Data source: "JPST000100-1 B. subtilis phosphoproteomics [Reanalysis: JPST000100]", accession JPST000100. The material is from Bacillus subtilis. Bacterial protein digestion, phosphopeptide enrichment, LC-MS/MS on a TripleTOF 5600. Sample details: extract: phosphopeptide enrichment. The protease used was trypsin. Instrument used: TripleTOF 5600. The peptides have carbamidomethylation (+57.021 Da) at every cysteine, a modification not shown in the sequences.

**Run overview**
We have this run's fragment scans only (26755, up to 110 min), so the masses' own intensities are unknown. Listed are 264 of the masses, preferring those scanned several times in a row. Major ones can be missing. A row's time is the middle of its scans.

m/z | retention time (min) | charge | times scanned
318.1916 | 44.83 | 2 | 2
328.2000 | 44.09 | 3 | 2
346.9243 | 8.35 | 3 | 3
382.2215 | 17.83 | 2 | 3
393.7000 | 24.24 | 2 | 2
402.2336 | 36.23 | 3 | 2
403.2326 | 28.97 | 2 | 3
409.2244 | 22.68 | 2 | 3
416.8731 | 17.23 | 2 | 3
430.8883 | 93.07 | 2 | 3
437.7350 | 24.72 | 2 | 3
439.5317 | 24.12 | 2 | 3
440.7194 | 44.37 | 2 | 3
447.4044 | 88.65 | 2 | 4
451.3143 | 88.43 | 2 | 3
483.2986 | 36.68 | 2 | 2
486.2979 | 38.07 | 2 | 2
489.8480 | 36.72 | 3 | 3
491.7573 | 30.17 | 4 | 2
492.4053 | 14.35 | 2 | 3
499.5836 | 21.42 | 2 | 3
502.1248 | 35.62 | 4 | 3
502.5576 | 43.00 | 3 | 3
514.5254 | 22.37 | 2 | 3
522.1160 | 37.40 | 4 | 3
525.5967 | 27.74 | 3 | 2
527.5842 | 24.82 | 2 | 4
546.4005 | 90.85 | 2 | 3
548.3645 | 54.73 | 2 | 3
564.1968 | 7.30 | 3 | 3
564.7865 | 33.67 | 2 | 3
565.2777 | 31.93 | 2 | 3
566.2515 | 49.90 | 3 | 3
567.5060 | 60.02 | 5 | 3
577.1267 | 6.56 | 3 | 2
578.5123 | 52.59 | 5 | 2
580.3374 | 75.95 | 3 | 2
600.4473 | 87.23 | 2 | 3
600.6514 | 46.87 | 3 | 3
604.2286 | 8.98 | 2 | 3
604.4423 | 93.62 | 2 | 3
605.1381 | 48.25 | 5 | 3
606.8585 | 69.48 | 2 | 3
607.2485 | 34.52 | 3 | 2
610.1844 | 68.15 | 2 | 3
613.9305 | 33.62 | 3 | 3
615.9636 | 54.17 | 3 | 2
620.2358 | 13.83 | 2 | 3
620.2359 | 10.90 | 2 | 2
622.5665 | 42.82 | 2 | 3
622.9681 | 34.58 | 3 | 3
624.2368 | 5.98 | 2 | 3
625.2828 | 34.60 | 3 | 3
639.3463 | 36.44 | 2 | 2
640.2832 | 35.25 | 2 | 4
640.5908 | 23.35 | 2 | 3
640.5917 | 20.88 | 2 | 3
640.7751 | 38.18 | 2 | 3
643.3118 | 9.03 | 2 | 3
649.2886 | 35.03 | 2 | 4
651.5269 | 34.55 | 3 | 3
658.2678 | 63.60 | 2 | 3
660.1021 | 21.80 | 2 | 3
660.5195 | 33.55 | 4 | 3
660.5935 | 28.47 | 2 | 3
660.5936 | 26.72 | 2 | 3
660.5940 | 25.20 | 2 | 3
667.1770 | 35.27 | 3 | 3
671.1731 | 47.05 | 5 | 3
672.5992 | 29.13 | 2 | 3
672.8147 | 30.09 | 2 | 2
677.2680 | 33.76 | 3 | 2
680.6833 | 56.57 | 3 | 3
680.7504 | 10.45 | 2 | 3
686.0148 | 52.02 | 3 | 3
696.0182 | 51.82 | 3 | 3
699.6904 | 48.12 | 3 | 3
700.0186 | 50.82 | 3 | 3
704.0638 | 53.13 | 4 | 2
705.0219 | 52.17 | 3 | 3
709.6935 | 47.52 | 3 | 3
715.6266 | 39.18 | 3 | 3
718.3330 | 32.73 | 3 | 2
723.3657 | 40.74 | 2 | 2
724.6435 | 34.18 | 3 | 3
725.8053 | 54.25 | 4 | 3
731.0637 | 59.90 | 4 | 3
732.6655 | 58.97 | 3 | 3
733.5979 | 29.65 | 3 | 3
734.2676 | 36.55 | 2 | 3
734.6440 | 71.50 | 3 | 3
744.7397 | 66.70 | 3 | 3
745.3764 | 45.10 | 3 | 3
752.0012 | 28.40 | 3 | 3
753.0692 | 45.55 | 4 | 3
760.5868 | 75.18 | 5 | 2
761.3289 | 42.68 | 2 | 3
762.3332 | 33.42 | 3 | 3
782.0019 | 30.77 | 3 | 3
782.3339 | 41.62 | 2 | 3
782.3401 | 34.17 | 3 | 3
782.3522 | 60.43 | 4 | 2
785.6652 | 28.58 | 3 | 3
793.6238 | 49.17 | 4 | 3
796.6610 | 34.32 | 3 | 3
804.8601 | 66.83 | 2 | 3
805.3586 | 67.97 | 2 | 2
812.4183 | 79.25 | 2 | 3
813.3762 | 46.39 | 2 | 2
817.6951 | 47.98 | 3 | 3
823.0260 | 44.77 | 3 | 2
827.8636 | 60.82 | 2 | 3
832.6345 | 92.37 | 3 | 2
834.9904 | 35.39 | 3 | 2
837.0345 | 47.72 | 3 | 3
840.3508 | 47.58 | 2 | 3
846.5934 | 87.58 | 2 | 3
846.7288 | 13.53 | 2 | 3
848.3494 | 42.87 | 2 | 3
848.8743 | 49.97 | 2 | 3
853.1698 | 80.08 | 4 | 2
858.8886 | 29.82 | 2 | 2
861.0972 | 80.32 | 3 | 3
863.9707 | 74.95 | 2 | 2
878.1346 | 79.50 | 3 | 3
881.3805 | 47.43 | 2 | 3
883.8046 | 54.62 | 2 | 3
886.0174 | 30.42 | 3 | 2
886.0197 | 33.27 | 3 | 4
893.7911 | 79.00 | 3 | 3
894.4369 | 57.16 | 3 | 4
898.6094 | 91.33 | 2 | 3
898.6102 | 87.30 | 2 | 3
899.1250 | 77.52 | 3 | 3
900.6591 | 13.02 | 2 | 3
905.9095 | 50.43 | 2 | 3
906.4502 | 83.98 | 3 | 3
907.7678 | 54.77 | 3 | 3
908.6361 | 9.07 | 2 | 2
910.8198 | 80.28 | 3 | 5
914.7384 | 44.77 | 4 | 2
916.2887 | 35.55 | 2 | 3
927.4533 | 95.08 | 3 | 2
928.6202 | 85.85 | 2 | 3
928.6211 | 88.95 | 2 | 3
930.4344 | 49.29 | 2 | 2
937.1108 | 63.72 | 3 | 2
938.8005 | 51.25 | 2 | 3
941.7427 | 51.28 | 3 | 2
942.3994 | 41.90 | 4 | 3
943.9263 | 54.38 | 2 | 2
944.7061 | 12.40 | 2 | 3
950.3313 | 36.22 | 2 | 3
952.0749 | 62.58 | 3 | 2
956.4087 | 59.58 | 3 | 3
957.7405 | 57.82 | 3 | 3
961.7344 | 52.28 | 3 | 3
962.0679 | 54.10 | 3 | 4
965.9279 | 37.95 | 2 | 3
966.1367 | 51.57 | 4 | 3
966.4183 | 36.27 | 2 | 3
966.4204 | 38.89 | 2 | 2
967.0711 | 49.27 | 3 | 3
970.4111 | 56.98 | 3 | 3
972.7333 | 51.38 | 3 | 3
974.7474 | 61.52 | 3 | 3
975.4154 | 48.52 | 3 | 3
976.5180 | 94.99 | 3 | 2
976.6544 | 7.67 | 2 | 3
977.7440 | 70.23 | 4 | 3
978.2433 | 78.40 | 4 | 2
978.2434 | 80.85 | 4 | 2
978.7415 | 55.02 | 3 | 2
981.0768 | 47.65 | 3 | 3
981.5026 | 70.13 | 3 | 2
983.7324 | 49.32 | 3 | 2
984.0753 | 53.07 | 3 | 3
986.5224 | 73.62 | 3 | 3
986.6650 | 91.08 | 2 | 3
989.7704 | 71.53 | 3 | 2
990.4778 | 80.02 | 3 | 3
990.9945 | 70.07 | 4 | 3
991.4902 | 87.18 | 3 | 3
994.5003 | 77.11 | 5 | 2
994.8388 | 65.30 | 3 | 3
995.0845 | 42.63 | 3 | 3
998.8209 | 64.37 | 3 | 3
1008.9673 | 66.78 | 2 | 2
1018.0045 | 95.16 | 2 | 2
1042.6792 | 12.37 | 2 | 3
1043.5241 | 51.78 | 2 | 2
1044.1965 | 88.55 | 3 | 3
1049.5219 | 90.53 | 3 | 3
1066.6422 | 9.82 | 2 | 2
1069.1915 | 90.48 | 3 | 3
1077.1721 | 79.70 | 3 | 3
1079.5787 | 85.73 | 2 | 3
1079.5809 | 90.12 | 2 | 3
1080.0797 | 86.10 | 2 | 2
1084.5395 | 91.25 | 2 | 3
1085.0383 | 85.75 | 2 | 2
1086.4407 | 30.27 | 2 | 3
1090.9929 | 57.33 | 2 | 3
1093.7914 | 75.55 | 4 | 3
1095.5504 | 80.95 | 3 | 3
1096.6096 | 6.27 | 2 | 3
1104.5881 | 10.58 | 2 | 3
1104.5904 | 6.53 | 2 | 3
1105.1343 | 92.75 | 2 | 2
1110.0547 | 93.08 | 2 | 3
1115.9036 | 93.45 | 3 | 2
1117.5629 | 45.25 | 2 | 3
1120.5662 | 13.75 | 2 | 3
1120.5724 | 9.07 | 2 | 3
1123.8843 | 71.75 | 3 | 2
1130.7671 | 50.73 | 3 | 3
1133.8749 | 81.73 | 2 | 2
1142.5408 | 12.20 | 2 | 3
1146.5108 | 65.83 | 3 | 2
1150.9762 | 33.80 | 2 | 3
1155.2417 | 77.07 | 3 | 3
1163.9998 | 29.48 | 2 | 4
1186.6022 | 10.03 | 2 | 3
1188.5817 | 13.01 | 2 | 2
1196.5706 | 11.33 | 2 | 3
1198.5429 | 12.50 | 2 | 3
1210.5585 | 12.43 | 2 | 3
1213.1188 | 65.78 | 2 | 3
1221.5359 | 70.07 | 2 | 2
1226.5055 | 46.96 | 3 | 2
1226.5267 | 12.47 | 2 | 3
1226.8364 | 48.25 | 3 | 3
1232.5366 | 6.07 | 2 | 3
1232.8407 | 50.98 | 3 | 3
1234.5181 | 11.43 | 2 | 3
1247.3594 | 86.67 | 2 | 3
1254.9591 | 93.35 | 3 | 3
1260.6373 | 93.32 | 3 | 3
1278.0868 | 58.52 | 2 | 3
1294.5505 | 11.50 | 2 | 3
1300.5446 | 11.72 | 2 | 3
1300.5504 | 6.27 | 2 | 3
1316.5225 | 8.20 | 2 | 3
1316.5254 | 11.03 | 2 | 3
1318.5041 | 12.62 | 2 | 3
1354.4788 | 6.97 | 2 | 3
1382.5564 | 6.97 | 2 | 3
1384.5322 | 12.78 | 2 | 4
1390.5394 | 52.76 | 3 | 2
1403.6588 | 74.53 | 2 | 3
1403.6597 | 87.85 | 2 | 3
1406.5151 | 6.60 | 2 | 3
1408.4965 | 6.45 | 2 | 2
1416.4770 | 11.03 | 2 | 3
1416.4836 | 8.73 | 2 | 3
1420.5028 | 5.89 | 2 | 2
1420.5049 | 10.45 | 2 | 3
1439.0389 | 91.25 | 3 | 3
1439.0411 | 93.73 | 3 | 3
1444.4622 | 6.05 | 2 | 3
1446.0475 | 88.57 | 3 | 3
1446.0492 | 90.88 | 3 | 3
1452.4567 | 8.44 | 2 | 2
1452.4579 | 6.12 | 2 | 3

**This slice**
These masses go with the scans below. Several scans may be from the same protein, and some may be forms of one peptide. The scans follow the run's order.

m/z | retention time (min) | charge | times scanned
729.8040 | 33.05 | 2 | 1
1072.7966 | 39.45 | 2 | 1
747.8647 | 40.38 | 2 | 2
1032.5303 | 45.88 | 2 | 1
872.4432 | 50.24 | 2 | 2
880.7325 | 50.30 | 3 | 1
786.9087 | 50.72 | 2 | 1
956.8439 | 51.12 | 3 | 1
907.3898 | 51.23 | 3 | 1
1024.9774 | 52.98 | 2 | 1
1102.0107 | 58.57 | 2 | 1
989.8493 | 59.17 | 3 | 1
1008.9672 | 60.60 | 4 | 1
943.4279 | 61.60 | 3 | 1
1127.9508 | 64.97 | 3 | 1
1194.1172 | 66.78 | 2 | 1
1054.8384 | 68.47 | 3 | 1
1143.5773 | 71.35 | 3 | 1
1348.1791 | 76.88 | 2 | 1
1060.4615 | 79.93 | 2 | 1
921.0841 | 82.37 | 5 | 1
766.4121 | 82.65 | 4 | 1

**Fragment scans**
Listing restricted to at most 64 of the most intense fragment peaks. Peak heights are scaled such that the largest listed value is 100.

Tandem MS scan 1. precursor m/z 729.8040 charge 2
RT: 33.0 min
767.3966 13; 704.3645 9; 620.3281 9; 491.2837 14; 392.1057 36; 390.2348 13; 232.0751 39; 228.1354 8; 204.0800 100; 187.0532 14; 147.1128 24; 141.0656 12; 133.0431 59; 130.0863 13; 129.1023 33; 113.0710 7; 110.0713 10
Annotation: 129.1023 y1-H2O | 130.0863 y1-NH3 | 133.0431 a1 | 147.1128 y1 | 204.0800 a2 | 232.0751 b2 | 390.2348 y4 | 392.1057 b3 | 491.2837 y5 | 620.3281 y6 | 767.3966 y7
Top hit: CACGNEFETGSVK
Estimated confidence: 99%
Source protein: Large ribosomal subunit protein bL31 (rpmE, Q03223)

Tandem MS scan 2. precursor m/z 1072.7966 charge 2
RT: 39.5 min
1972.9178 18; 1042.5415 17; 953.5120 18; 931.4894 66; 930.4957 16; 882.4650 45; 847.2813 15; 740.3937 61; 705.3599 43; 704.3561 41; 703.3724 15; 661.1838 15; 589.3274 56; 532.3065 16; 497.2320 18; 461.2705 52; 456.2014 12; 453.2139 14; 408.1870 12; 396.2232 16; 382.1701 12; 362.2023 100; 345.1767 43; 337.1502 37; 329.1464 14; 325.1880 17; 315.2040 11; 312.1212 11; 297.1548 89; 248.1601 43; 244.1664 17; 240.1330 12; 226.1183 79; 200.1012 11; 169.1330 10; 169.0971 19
Annotation: none
Top hit: unassigned

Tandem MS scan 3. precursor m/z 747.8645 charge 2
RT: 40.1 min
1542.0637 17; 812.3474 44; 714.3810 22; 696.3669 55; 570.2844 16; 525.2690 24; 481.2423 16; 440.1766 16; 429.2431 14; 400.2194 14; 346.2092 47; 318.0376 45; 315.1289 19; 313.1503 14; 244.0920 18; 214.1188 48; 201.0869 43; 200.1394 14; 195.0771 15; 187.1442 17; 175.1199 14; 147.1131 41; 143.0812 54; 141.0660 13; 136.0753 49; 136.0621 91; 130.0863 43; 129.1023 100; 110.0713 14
Annotation: 129.1023 y1-H2O | 130.0863 y1-NH3 | 143.0812 b2 | 147.1131 y1 | 200.1394 y2-H2O | 214.1188 b3 | 315.1289 int AEN | 346.2092 y4 | 429.2431 y5-H3PO4 | 440.1766 b5-NH3 | 570.2844 b6 | 714.3810 y8-H3PO4 | 812.3474 y8
Top hit: AAAENIIPTST[Phospho]GAAK
Estimated confidence: 40%
Not ruled out: AAAENIIPTS[Phospho]TGAAK, probability 30%; AAAENIIPT[Phospho]STGAAK, probability 30%
Source protein: Glyceraldehyde-3-phosphate dehydrogenase 1 (gapA, P09124)

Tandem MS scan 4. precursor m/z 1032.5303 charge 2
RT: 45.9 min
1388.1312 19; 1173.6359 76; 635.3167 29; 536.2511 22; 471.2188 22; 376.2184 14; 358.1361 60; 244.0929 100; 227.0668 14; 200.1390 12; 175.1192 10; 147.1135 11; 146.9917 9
Annotation: 147.1135 y1 | 200.1390 y2-H2O | 227.0668 b2-NH3 | 244.0929 b2 | 358.1361 b3 | 376.2184 y4 | 471.2188 b4 | 536.2511 y5 | 635.3167 y6 | 1173.6359 y11
Top hit: DQNIEYKPSQIIVCTGAK
Estimated confidence: 90%
Source protein: Aspartate aminotransferase (aspB, P53001)

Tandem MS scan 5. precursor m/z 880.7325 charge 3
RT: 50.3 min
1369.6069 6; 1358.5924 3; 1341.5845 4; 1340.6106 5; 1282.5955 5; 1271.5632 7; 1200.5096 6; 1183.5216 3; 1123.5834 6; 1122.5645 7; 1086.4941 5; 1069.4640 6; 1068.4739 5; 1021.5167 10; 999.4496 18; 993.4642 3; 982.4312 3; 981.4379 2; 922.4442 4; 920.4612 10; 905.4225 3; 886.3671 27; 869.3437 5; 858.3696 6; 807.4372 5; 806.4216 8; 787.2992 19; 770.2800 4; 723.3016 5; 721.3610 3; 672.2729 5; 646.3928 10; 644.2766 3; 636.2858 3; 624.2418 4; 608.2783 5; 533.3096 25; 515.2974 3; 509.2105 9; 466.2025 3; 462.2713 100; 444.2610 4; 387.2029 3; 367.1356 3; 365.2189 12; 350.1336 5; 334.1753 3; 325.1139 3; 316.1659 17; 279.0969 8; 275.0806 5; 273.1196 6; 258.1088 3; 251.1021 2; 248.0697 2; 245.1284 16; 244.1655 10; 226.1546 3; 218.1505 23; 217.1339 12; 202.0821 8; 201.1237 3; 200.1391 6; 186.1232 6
Annotation: 200.1391 y2-H2O | 201.1237 y2-NH3 | 202.0821 int SN | 217.1339 int PF-CO | 218.1505 y2 | 245.1284 int PF | 248.0697 int SC | 251.1021 a2 | 258.1088 int DAA | 273.1196 int SNA | 275.0806 int NC | 279.0969 b2 | 316.1659 int APF | 350.1336 b3 | 365.2189 y3 | 367.1356 int NHD | 387.2029 int APFA | 444.2610 y4-H2O | 462.2713 y4 | 466.2025 int NHDV | 533.3096 y5 | 636.2858 b12(2+) | 644.2766 a6 | 646.3928 y6 | 672.2729 b6 | 770.2800 b7-NH3 | 787.2992 b7 | 806.4216 y7 | 858.3696 a8 | 869.3437 b8-NH3 | 886.3671 b8 | 920.4612 y8 | 981.4379 b9-H2O | 982.4312 b9-NH3 | 999.4496 b9 | 1021.5167 y9 | 1068.4739 b10-H2O | 1069.4640 b10-NH3 | 1086.4941 b10 | 1122.5645 y10 | 1200.5096 b11 | 1271.5632 b12 | 1282.5955 y11 | 1341.5845 b13-NH3 | 1358.5924 b13 | 1369.6069 y12
Top hit: YDAANHDVISNASCTTNCLAPFAK
Estimated confidence: 99%
Source protein: Glyceraldehyde-3-phosphate dehydrogenase 1 (gapA, P09124)

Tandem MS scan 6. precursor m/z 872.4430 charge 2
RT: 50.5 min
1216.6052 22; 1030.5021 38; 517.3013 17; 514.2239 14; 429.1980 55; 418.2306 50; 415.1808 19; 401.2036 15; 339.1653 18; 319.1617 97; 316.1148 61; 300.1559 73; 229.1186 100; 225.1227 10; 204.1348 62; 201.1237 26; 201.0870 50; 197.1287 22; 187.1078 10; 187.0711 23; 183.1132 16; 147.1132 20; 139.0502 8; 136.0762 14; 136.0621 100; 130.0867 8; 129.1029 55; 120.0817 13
Annotation: 129.1029 y1-H2O | 130.0867 y1-NH3 | 147.1132 y1 | 187.0711 int DA | 187.1078 y2-NH3 | 201.0870 int AE | 201.1237 a2 | 204.1348 y2 | 229.1186 b2 | 300.1559 b3 | 316.1148 int DAE | 319.1617 y3 | 401.2036 y4-NH3 | 415.1808 int DAEV | 418.2306 y4 | 429.1980 b4 | 517.3013 y5
Top hit: LDAEVSVDGNNLVVN[Deamidated]GK
Estimated confidence: 99%
Source protein: Glyceraldehyde-3-phosphate dehydrogenase 1 (gapA, P09124)

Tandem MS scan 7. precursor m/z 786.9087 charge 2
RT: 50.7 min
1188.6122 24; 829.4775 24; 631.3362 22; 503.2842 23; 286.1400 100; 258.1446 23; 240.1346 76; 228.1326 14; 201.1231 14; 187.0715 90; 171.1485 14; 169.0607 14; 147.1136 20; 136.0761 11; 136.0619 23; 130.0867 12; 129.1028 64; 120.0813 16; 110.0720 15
Annotation: 129.1028 y1-H2O | 130.0867 y1-NH3 | 147.1136 y1 | 169.0607 b2-H2O | 187.0715 b2 | 201.1231 int VT | 228.1326 int VQ | 258.1446 a3 | 286.1400 b3 | 503.2842 y4 | 631.3362 y5 | 829.4775 y7 | 1188.6122 y10
Top hit: EGVVTEEVVQNIEK
Estimated confidence: 99%
Source protein: 2-oxoglutarate dehydrogenase E1 component (odhA, P23129)

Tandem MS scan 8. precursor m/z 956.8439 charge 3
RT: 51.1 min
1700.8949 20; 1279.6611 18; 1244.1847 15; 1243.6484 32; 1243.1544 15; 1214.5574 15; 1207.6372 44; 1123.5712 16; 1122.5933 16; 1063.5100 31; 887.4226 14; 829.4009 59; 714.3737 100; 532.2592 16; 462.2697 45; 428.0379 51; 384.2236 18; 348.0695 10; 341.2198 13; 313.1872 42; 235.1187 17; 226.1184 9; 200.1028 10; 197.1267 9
Annotation: 197.1267 int PV | 200.1028 int QA | 235.1187 int PH | 313.1872 b3 | 341.2198 y3 | 384.2236 b4 | 532.2592 y9(2+) | 714.3737 y6 | 829.4009 y7 | 1063.5100 y9 | 1122.5933 y20(2+) | 1207.6372 y22(2+) | 1243.1544 y23(2+) | 1243.6484 y23(2+) isotope
Top hit: ALQAAGLEVTAIRDVTPVPHN[Deamidated]GCRPPK
Estimated confidence: 90%
Source protein: Small ribosomal subunit protein uS11 (rpsK, P04969)

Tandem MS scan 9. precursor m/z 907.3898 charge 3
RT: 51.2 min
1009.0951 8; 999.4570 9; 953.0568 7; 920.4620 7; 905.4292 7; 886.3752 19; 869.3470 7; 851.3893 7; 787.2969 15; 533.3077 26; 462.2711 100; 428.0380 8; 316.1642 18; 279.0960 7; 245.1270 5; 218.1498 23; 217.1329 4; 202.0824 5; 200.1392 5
Annotation: 200.1392 y2-H2O | 202.0824 int SN | 217.1329 int PF-CO | 218.1498 y2 | 245.1270 int PF | 279.0960 b2 | 316.1642 int APF | 462.2711 y4 | 533.3077 y5 | 787.2969 b7 | 869.3470 b8-NH3 | 886.3752 b8 | 920.4620 y8 | 999.4570 b9
Top hit: YDAANHDVISNAS[Phospho]CTTNCLAPFAK
Estimated confidence: 35%
Not ruled out: YDAANHDVIS[Phospho]NASCTTNCLAPFAK, probability 25%; YDAANHDVISNASCT[Phospho]TNCLAPFAK, probability 15%; YDAANHDVISNASCTT[Phospho]NCLAPFAK, probability 10%
Source protein: Glyceraldehyde-3-phosphate dehydrogenase 1 (gapA, P09124)

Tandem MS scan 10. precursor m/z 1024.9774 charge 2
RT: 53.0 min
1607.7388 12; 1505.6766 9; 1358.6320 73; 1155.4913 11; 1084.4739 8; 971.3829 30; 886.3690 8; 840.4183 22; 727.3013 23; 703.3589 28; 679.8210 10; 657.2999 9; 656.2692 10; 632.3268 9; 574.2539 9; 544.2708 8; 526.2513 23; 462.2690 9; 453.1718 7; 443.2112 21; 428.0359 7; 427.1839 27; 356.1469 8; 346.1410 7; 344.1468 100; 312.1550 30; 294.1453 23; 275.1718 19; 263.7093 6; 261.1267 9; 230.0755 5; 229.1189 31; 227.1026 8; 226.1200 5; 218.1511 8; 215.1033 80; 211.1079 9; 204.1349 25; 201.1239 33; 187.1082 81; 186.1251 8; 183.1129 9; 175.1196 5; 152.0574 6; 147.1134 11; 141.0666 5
Annotation: 147.1134 y1 | 183.1129 int VT-H2O | 186.1251 y2-H2O | 187.1082 a2 | 201.1239 int VT | 204.1349 y2 | 211.1079 int VE-H2O | 215.1033 b2 | 227.1026 int PE | 229.1189 int VE | 275.1718 y3 | 344.1468 b3 | 356.1469 int PEE | 443.2112 b4 | 453.1718 int HAED | 526.2513 b5-H2O | 544.2708 b5 | 632.3268 y6 | 656.2692 int PEEYH | 679.8210 y12(2+) | 703.3589 y7 | 840.4183 y8 | 1358.6320 y12 | 1505.6766 y13
Top hit: DVEVTFPEEYHAEDLAGK
Estimated confidence: 99%
Source protein: Trigger factor (tig, P80698)

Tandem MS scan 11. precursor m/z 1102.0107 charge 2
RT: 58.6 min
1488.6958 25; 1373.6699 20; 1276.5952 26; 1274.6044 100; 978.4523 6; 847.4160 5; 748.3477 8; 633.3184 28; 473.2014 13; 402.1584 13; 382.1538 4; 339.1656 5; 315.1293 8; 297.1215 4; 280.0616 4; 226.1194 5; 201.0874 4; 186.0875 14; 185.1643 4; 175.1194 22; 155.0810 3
Annotation: 175.1194 y1 | 186.0875 int NA | 201.0874 int AE | 226.1194 int PQ | 297.1215 int ENA-H2O | 315.1293 int ENA | 402.1584 b4 | 473.2014 b5 | 633.3184 y5 | 748.3477 y6 | 847.4160 y7 | 978.4523 y8 | 1274.6044 y11 | 1373.6699 y12 | 1488.6958 y13
Top hit: ASENAEIDVPQAMVDTELDR
Estimated confidence: 99%
Source protein: Trigger factor (tig, P80698)

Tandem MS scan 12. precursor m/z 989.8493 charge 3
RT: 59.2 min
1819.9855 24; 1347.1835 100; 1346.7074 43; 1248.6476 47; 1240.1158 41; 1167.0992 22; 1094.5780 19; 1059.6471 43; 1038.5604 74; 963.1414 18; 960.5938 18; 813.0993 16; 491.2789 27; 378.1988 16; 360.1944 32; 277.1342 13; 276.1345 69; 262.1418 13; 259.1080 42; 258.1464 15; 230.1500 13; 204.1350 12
Annotation: 204.1350 y2 | 230.1500 int EK-CO | 258.1464 int EK | 259.1080 b2-NH3 | 276.1345 b2 | 360.1944 y4-H2O | 378.1988 y4 | 491.2789 y5 | 960.5938 y9 | 1038.5604 y19(2+) | 1059.6471 y10 | 1167.0992 y21(2+) | 1240.1158 y22-NH3(2+) | 1248.6476 y22(2+) | 1346.7074 y24(2+)
Top hit: FQPVYEQSGLSHDYEKVTRLVLSSGK
Estimated confidence: 90%
Source protein: 2-oxoglutarate dehydrogenase E1 component (odhA, P23129)

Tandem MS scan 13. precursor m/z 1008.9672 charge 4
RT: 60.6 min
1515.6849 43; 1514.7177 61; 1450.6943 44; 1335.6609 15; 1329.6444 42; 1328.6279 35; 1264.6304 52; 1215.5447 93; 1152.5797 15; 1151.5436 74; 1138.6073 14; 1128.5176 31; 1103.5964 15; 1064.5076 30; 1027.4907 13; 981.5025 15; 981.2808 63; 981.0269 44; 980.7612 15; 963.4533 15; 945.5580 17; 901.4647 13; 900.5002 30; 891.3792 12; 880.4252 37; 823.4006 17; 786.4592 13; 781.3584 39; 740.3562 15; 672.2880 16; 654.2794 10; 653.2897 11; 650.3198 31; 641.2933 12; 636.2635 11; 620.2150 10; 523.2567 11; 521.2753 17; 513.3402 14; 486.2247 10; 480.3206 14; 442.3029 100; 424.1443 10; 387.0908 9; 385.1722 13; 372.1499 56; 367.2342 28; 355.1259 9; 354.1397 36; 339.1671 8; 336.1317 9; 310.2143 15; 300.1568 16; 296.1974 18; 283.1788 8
Annotation: 300.1568 int IDA | 310.2143 int PLV | 521.2753 y5 | 650.3198 y6 | 781.3584 y7 | 880.4252 y8 | 1064.5076 y20-NH3(2+) | 1128.5176 y10 | 1151.5436 y11-CH4SO | 1215.5447 y11 | 1264.6304 y12-CH4SO | 1328.6279 y12 | 1335.6609 y13-CH4SO | 1450.6943 y14-CH4SO
Top hit: ILGYSEEPLVS[Phospho]GDYNGNKNSSTIDALSTM[Oxidation]VMEGSMVK
Estimated confidence: 15%
Not ruled out: ILGY[Phospho]SEEPLVSGDYNGNKNSSTIDALSTM[Oxidation]VMEGSMVK, probability 10%; ILGYSEEPLVSGDY[Phospho]NGNKNSSTIDALSTM[Oxidation]VMEGSMVK, probability 10%; ILGYS[Phospho]EEPLVSGDYNGNKNSSTIDALSTM[Oxidation]VMEGSMVK, probability 10%
Source protein: Glyceraldehyde-3-phosphate dehydrogenase 1 (gapA, P09124), if the peptide is right

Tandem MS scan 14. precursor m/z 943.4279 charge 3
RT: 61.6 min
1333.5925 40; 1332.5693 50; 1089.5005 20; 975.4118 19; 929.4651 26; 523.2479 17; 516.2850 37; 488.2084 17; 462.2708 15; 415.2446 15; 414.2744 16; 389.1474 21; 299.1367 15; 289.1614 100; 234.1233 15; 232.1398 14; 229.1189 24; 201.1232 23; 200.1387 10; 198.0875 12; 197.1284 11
Annotation: 201.1232 a2 | 229.1189 b2 | 232.1398 y2 | 289.1614 y3 | 389.1474 b3 | 488.2084 b4 | 516.2850 y5 | 929.4651 y9-CH4SO | 975.4118 b9 | 1332.5693 y13-CH4SO
Top hit: VECVEETGAEVLIGADCGCLM[Oxidation]NIGGR via the M+3 peak
Estimated confidence: 90%
Source protein: Lactate utilization protein A (lutA, O07020)

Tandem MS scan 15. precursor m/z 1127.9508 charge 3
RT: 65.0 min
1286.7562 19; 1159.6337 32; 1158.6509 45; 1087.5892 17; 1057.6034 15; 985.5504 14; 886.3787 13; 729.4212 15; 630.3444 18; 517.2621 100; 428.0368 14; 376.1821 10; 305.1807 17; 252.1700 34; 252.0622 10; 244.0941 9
Annotation: 305.1807 y3 | 517.2621 y5 | 630.3444 y6 | 729.4212 y7 | 1057.6034 y11 | 1158.6509 y12 | 1286.7562 y13
Top hit: [Acetyl]-M[Oxidation]LKPLGDRVVIELVESEEKTASGIVLPDSAK
Estimated confidence: 55%
Source protein: Co-chaperonin GroES (groES, P28599), if the peptide is right

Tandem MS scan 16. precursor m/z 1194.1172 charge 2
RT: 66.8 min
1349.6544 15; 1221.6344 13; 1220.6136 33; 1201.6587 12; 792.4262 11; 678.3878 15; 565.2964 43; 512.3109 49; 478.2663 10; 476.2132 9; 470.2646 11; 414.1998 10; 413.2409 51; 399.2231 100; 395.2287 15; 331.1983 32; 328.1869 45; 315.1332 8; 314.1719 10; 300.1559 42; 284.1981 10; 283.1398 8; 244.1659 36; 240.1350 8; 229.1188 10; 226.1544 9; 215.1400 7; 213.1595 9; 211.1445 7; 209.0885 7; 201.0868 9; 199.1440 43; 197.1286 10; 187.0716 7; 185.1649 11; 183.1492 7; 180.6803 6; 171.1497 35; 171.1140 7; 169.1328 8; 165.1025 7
Annotation: 171.1140 int VA | 171.1497 a2 | 185.1649 int IV-CO | 187.0716 int AD | 199.1440 b2 | 201.0868 int EA | 213.1595 int IV | 226.1544 y2-H2O | 229.1188 int VE | 244.1659 y2 | 284.1981 int AIV | 300.1559 int VEA | 314.1719 y3-NH3 | 328.1869 b3 | 331.1983 y3 | 399.2231 b4 | 413.2409 int VEAI | 414.1998 int VADQ | 470.2646 int ELNI | 478.2663 y4 | 512.3109 b5 | 565.2964 y5 | 678.3878 y6 | 792.4262 y7 | 1220.6136 y11 | 1349.6544 y12
Top hit: VVEAIVADQIEGEELNISFSPK
Estimated confidence: 99%
Source protein: Beta sliding clamp (dnaN, P05649)

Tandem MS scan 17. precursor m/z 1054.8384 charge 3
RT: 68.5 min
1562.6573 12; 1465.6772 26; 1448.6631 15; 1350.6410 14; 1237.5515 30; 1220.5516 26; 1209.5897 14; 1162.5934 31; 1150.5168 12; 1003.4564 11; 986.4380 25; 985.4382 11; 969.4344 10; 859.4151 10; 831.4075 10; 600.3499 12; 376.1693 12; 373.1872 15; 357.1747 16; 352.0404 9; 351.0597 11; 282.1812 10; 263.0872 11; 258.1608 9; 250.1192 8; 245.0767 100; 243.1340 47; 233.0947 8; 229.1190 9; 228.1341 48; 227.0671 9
Annotation: 228.1341 int NL | 229.1190 int LD | 243.1340 int LE | 245.0767 y2-H2O | 263.0872 y2 | 357.1747 int NLE | 373.1872 int SVW | 376.1693 y3 | 831.4075 a8 | 859.4151 b8 | 985.4382 b10-H2O | 986.4380 b10-NH3 | 1003.4564 b10 | 1220.5516 b12-NH3 | 1237.5515 b12 | 1350.6410 b13 | 1448.6631 b14-NH3 | 1465.6772 b14
Top hit: QSGLGREMGSYALDNYTEVKSVWVNLED via the M+2 peak
Estimated confidence: 80%
Not ruled out: QSGLGREMGSYALDNYTEVKSVWVN[Deamidated]LED via the M+1 peak, probability 5%
Source protein: Putative aldehyde dehydrogenase DhaS (dhaS, O34660)

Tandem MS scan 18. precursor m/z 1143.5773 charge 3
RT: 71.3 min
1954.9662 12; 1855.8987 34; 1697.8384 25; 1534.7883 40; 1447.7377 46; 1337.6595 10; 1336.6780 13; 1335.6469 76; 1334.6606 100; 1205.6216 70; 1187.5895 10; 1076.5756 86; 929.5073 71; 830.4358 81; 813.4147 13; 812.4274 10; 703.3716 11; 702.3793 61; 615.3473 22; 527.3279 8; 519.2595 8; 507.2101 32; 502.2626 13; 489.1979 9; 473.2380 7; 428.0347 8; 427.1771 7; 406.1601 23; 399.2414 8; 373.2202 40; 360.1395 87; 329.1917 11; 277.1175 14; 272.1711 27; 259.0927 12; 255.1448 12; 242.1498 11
Annotation: 242.1498 int LQ | 255.1448 y2-NH3 | 259.0927 int EE | 272.1711 y2 | 277.1175 int EF | 360.1395 b3 | 373.2202 y3 | 406.1601 int EEF | 489.1979 b4-H2O | 502.2626 y4 | 507.2101 b4 | 615.3473 y5 | 702.3793 y6 | 812.4274 y7-H2O | 813.4147 y7-NH3 | 830.4358 y7 | 929.5073 y8 | 1076.5756 y9 | 1205.6216 y10 | 1334.6606 y11 | 1447.7377 y12 | 1534.7883 y13 | 1697.8384 y14 | 1855.8987 y16 | 1954.9662 y17
Top hit: TEEFLQEAKGKNVVGTYSIEEFVQSLETPR
Estimated confidence: 99%
Source protein: 6-phosphogluconate dehydrogenase, NADP(+)-dependent, decarboxylating (gndA, P80859)

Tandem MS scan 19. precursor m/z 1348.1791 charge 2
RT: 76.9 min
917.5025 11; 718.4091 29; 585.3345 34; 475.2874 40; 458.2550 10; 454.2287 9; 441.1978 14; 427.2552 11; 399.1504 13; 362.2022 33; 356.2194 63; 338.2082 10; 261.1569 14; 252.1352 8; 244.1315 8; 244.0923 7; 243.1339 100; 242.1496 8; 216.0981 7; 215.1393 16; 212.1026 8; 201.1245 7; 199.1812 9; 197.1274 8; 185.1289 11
Annotation: 185.1289 int IA | 215.1393 a2 | 216.0981 int TN | 243.1339 b2 | 244.0923 int EN | 244.1315 y2-NH3 | 261.1569 y2 | 338.2082 b3-H2O | 356.2194 b3 | 362.2022 y3 | 427.2552 int ELIA | 458.2550 y4-NH3 | 475.2874 y4 | 718.4091 y7 | 917.5025 y9
Top hit: IELIASENFVSEAVM[Oxidation]EAQGSVLTNK
Estimated confidence: 90%
Source protein: Serine hydroxymethyltransferase (glyA, P39148)

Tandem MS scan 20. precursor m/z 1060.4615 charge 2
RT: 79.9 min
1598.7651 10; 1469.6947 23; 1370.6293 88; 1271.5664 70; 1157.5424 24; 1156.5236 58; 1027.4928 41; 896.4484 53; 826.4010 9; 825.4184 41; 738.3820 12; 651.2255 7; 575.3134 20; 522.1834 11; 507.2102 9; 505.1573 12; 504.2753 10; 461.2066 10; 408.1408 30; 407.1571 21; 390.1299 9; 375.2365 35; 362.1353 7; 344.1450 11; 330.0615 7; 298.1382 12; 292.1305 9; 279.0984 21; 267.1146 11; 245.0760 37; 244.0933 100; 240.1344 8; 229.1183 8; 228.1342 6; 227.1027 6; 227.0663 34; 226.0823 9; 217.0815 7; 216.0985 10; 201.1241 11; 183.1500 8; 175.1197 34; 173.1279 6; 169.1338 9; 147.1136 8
Annotation: 173.1279 int SL-CO | 175.1197 y1 | 201.1241 int SL | 216.0985 a2 | 217.0815 int ES | 226.0823 b2-H2O | 227.0663 b2-NH3 | 229.1183 int EV | 244.0933 b2 | 245.0760 int DE | 279.0984 int YD | 292.1305 int QY | 344.1450 int DEV | 375.2365 y3 | 390.1299 b3-NH3 | 407.1571 b3 | 408.1408 int YDE | 504.2753 y4 | 505.1573 b4-NH3 | 507.2102 int YDEV | 522.1834 b4 | 575.3134 y5 | 651.2255 b5 | 738.3820 y6 | 825.4184 y7 | 896.4484 y8 | 1027.4928 y9 | 1156.5236 y10 | 1271.5664 y11 | 1370.6293 y12 | 1469.6947 y13 | 1598.7651 y14
Top hit: DQYDEVVDEMASYAESLR
Estimated confidence: 99%
Source protein: Putative aldehyde dehydrogenase DhaS (dhaS, O34660)

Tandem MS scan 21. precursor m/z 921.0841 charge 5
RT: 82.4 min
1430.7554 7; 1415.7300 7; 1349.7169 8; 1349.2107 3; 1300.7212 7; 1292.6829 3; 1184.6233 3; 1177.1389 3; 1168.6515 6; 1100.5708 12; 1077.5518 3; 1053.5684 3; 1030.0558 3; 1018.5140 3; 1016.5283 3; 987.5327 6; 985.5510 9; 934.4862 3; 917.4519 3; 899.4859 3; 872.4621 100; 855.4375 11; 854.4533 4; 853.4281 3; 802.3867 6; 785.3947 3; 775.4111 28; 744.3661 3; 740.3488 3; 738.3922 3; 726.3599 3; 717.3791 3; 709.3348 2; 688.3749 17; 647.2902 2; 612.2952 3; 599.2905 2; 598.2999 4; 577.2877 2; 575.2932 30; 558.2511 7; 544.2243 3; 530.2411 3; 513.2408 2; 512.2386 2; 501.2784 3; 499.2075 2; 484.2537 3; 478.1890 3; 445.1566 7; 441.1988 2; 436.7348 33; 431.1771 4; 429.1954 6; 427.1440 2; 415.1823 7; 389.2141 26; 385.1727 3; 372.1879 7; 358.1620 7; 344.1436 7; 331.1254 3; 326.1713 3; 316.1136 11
Annotation: 316.1136 int EAD | 326.1713 int DLP | 331.1254 int SNE | 344.1436 int VED | 358.1620 int DEL | 372.1879 y3-NH3 | 389.2141 y3 | 415.1823 b4 | 429.1954 int ADEL | 431.1771 int SVED | 436.7348 y7(2+) | 445.1566 int EADE | 484.2537 int PSLW | 544.2243 b5 | 575.2932 y4 | 598.2999 int PSLWN | 688.3749 y5 | 726.3599 int PSLWNQ | 740.3488 b7-H2O | 775.4111 y6 | 854.4533 y7-H2O | 855.4375 y7-NH3 | 872.4621 y7 | 985.5510 y8 | 1100.5708 y9
Top hit: VEADELTYPLHIIIRYEIEKAIFSNEVSVEDLPSLWNQK
Estimated confidence: 90%
Source protein: Carboxypeptidase 1 (ypwA, P50848)

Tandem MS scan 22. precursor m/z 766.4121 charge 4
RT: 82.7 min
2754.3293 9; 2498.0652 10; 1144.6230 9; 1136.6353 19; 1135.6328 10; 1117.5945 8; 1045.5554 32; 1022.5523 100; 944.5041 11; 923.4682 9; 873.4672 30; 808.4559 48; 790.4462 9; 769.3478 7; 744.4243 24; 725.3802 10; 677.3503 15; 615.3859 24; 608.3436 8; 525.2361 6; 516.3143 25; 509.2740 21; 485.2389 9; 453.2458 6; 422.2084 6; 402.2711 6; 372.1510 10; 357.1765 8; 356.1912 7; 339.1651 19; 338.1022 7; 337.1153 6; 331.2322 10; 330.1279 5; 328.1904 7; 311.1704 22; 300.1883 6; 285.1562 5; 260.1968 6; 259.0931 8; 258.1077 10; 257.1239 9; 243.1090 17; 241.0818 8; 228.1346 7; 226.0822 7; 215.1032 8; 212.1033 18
Annotation: 212.1033 int PN | 215.1032 int VD | 228.1346 int LN | 241.0818 int EE-H2O | 243.1090 int NQ | 257.1239 int NAA | 258.1077 int QE | 259.0931 int EE | 260.1968 y2 | 285.1562 int VNA | 311.1704 int PNV | 330.1279 int AEE | 331.2322 y3 | 339.1651 int ELN-H2O | 356.1912 int LNQ | 357.1765 int ELN | 372.1510 int NQE | 402.2711 y4 | 485.2389 int ELNQ | 509.2740 b5 | 516.3143 y5 | 608.3436 b6 | 615.3859 y6 | 744.4243 y7 | 790.4462 b8-H2O | 808.4559 b8 | 873.4672 y8 | 944.5041 y9 | 1022.5523 b10 | 1045.5554 y10 | 1135.6328 b11 | 1144.6230 y11
Top hit: VPTPNVSLVDLVAELNQEVTAEEVNAALK
Estimated confidence: 99%
Source protein: Glyceraldehyde-3-phosphate dehydrogenase 1 (gapA, P09124)

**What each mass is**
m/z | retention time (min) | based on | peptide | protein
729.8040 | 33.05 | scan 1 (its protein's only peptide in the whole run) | CACGNEFETGSVK | rpmE (rests on one peptide)
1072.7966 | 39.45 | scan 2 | unlabelled | -
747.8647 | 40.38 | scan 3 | AAAENIIPTST[Phospho]GAAK (site uncertain) | gapA
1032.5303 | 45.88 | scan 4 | DQNIEYKPSQIIVCTGAK | aspB
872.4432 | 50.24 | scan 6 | LDAEVSVDGNNLVVN[Deamidated]GK | gapA
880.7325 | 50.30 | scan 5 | YDAANHDVISNASCTTNCLAPFAK | gapA
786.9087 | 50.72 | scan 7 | EGVVTEEVVQNIEK | odhA
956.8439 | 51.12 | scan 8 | ALQAAGLEVTAIRDVTPVPHN[Deamidated]GCRPPK | rpsK
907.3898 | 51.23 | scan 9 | YDAANHDVISNAS[Phospho]CTTNCLAPFAK (site uncertain) | gapA
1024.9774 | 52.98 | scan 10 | DVEVTFPEEYHAEDLAGK | tig
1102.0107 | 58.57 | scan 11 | ASENAEIDVPQAMVDTELDR | tig
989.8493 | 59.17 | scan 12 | FQPVYEQSGLSHDYEKVTRLVLSSGK | odhA
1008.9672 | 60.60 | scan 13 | ILGYSEEPLVS[Phospho]GDYNGNKNSSTIDALSTM[Oxidation]VMEGSMVK (only a guess) | gapA, if the peptide is right
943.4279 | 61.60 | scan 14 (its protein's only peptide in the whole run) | VECVEETGAEVLIGADCGCLM[Oxidation]NIGGR via the M+3 peak | lutA (rests on one peptide)
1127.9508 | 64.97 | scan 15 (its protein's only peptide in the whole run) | [Acetyl]-M[Oxidation]LKPLGDRVVIELVESEEKTASGIVLPDSAK (uncertain) | groES, if the peptide is right (rests on one peptide)
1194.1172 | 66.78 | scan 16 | VVEAIVADQIEGEELNISFSPK | dnaN
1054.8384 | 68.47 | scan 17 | QSGLGREMGSYALDNYTEVKSVWVNLED via the M+2 peak (uncertain) | dhaS
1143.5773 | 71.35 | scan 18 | TEEFLQEAKGKNVVGTYSIEEFVQSLETPR | gndA
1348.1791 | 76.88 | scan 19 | IELIASENFVSEAVM[Oxidation]EAQGSVLTNK | glyA
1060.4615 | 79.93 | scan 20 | DQYDEVVDEMASYAESLR | dhaS
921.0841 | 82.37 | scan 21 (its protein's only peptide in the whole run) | VEADELTYPLHIIIRYEIEKAIFSNEVSVEDLPSLWNQK | ypwA (rests on one peptide)
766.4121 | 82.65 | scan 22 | VPTPNVSLVDLVAELNQEVTAEEVNAALK | gapA

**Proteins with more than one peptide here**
- Scans 3, 5, 6, 9 and 22: 4 peptides of Glyceraldehyde-3-phosphate dehydrogenase 1 (gapA, P09124). These scans cover residues 54-70, 139-162, 200-214 and 234-262 of its 335 residues. Scan 13 may belong here too.
- Scans 7 and 12: 2 peptides of 2-oxoglutarate dehydrogenase E1 component (odhA, P23129). These scans cover residues 499-512 and 806-831 of its 944 residues.
- Scans 10 and 11: 2 peptides of Trigger factor (tig, P80698). These scans cover residues 214-231 and 296-315 of its 424 residues.
- Scans 17 and 20: 2 peptides of Putative aldehyde dehydrogenase DhaS (dhaS, O34660). These scans cover residues 311-328 and 468-495 of its 495 residues.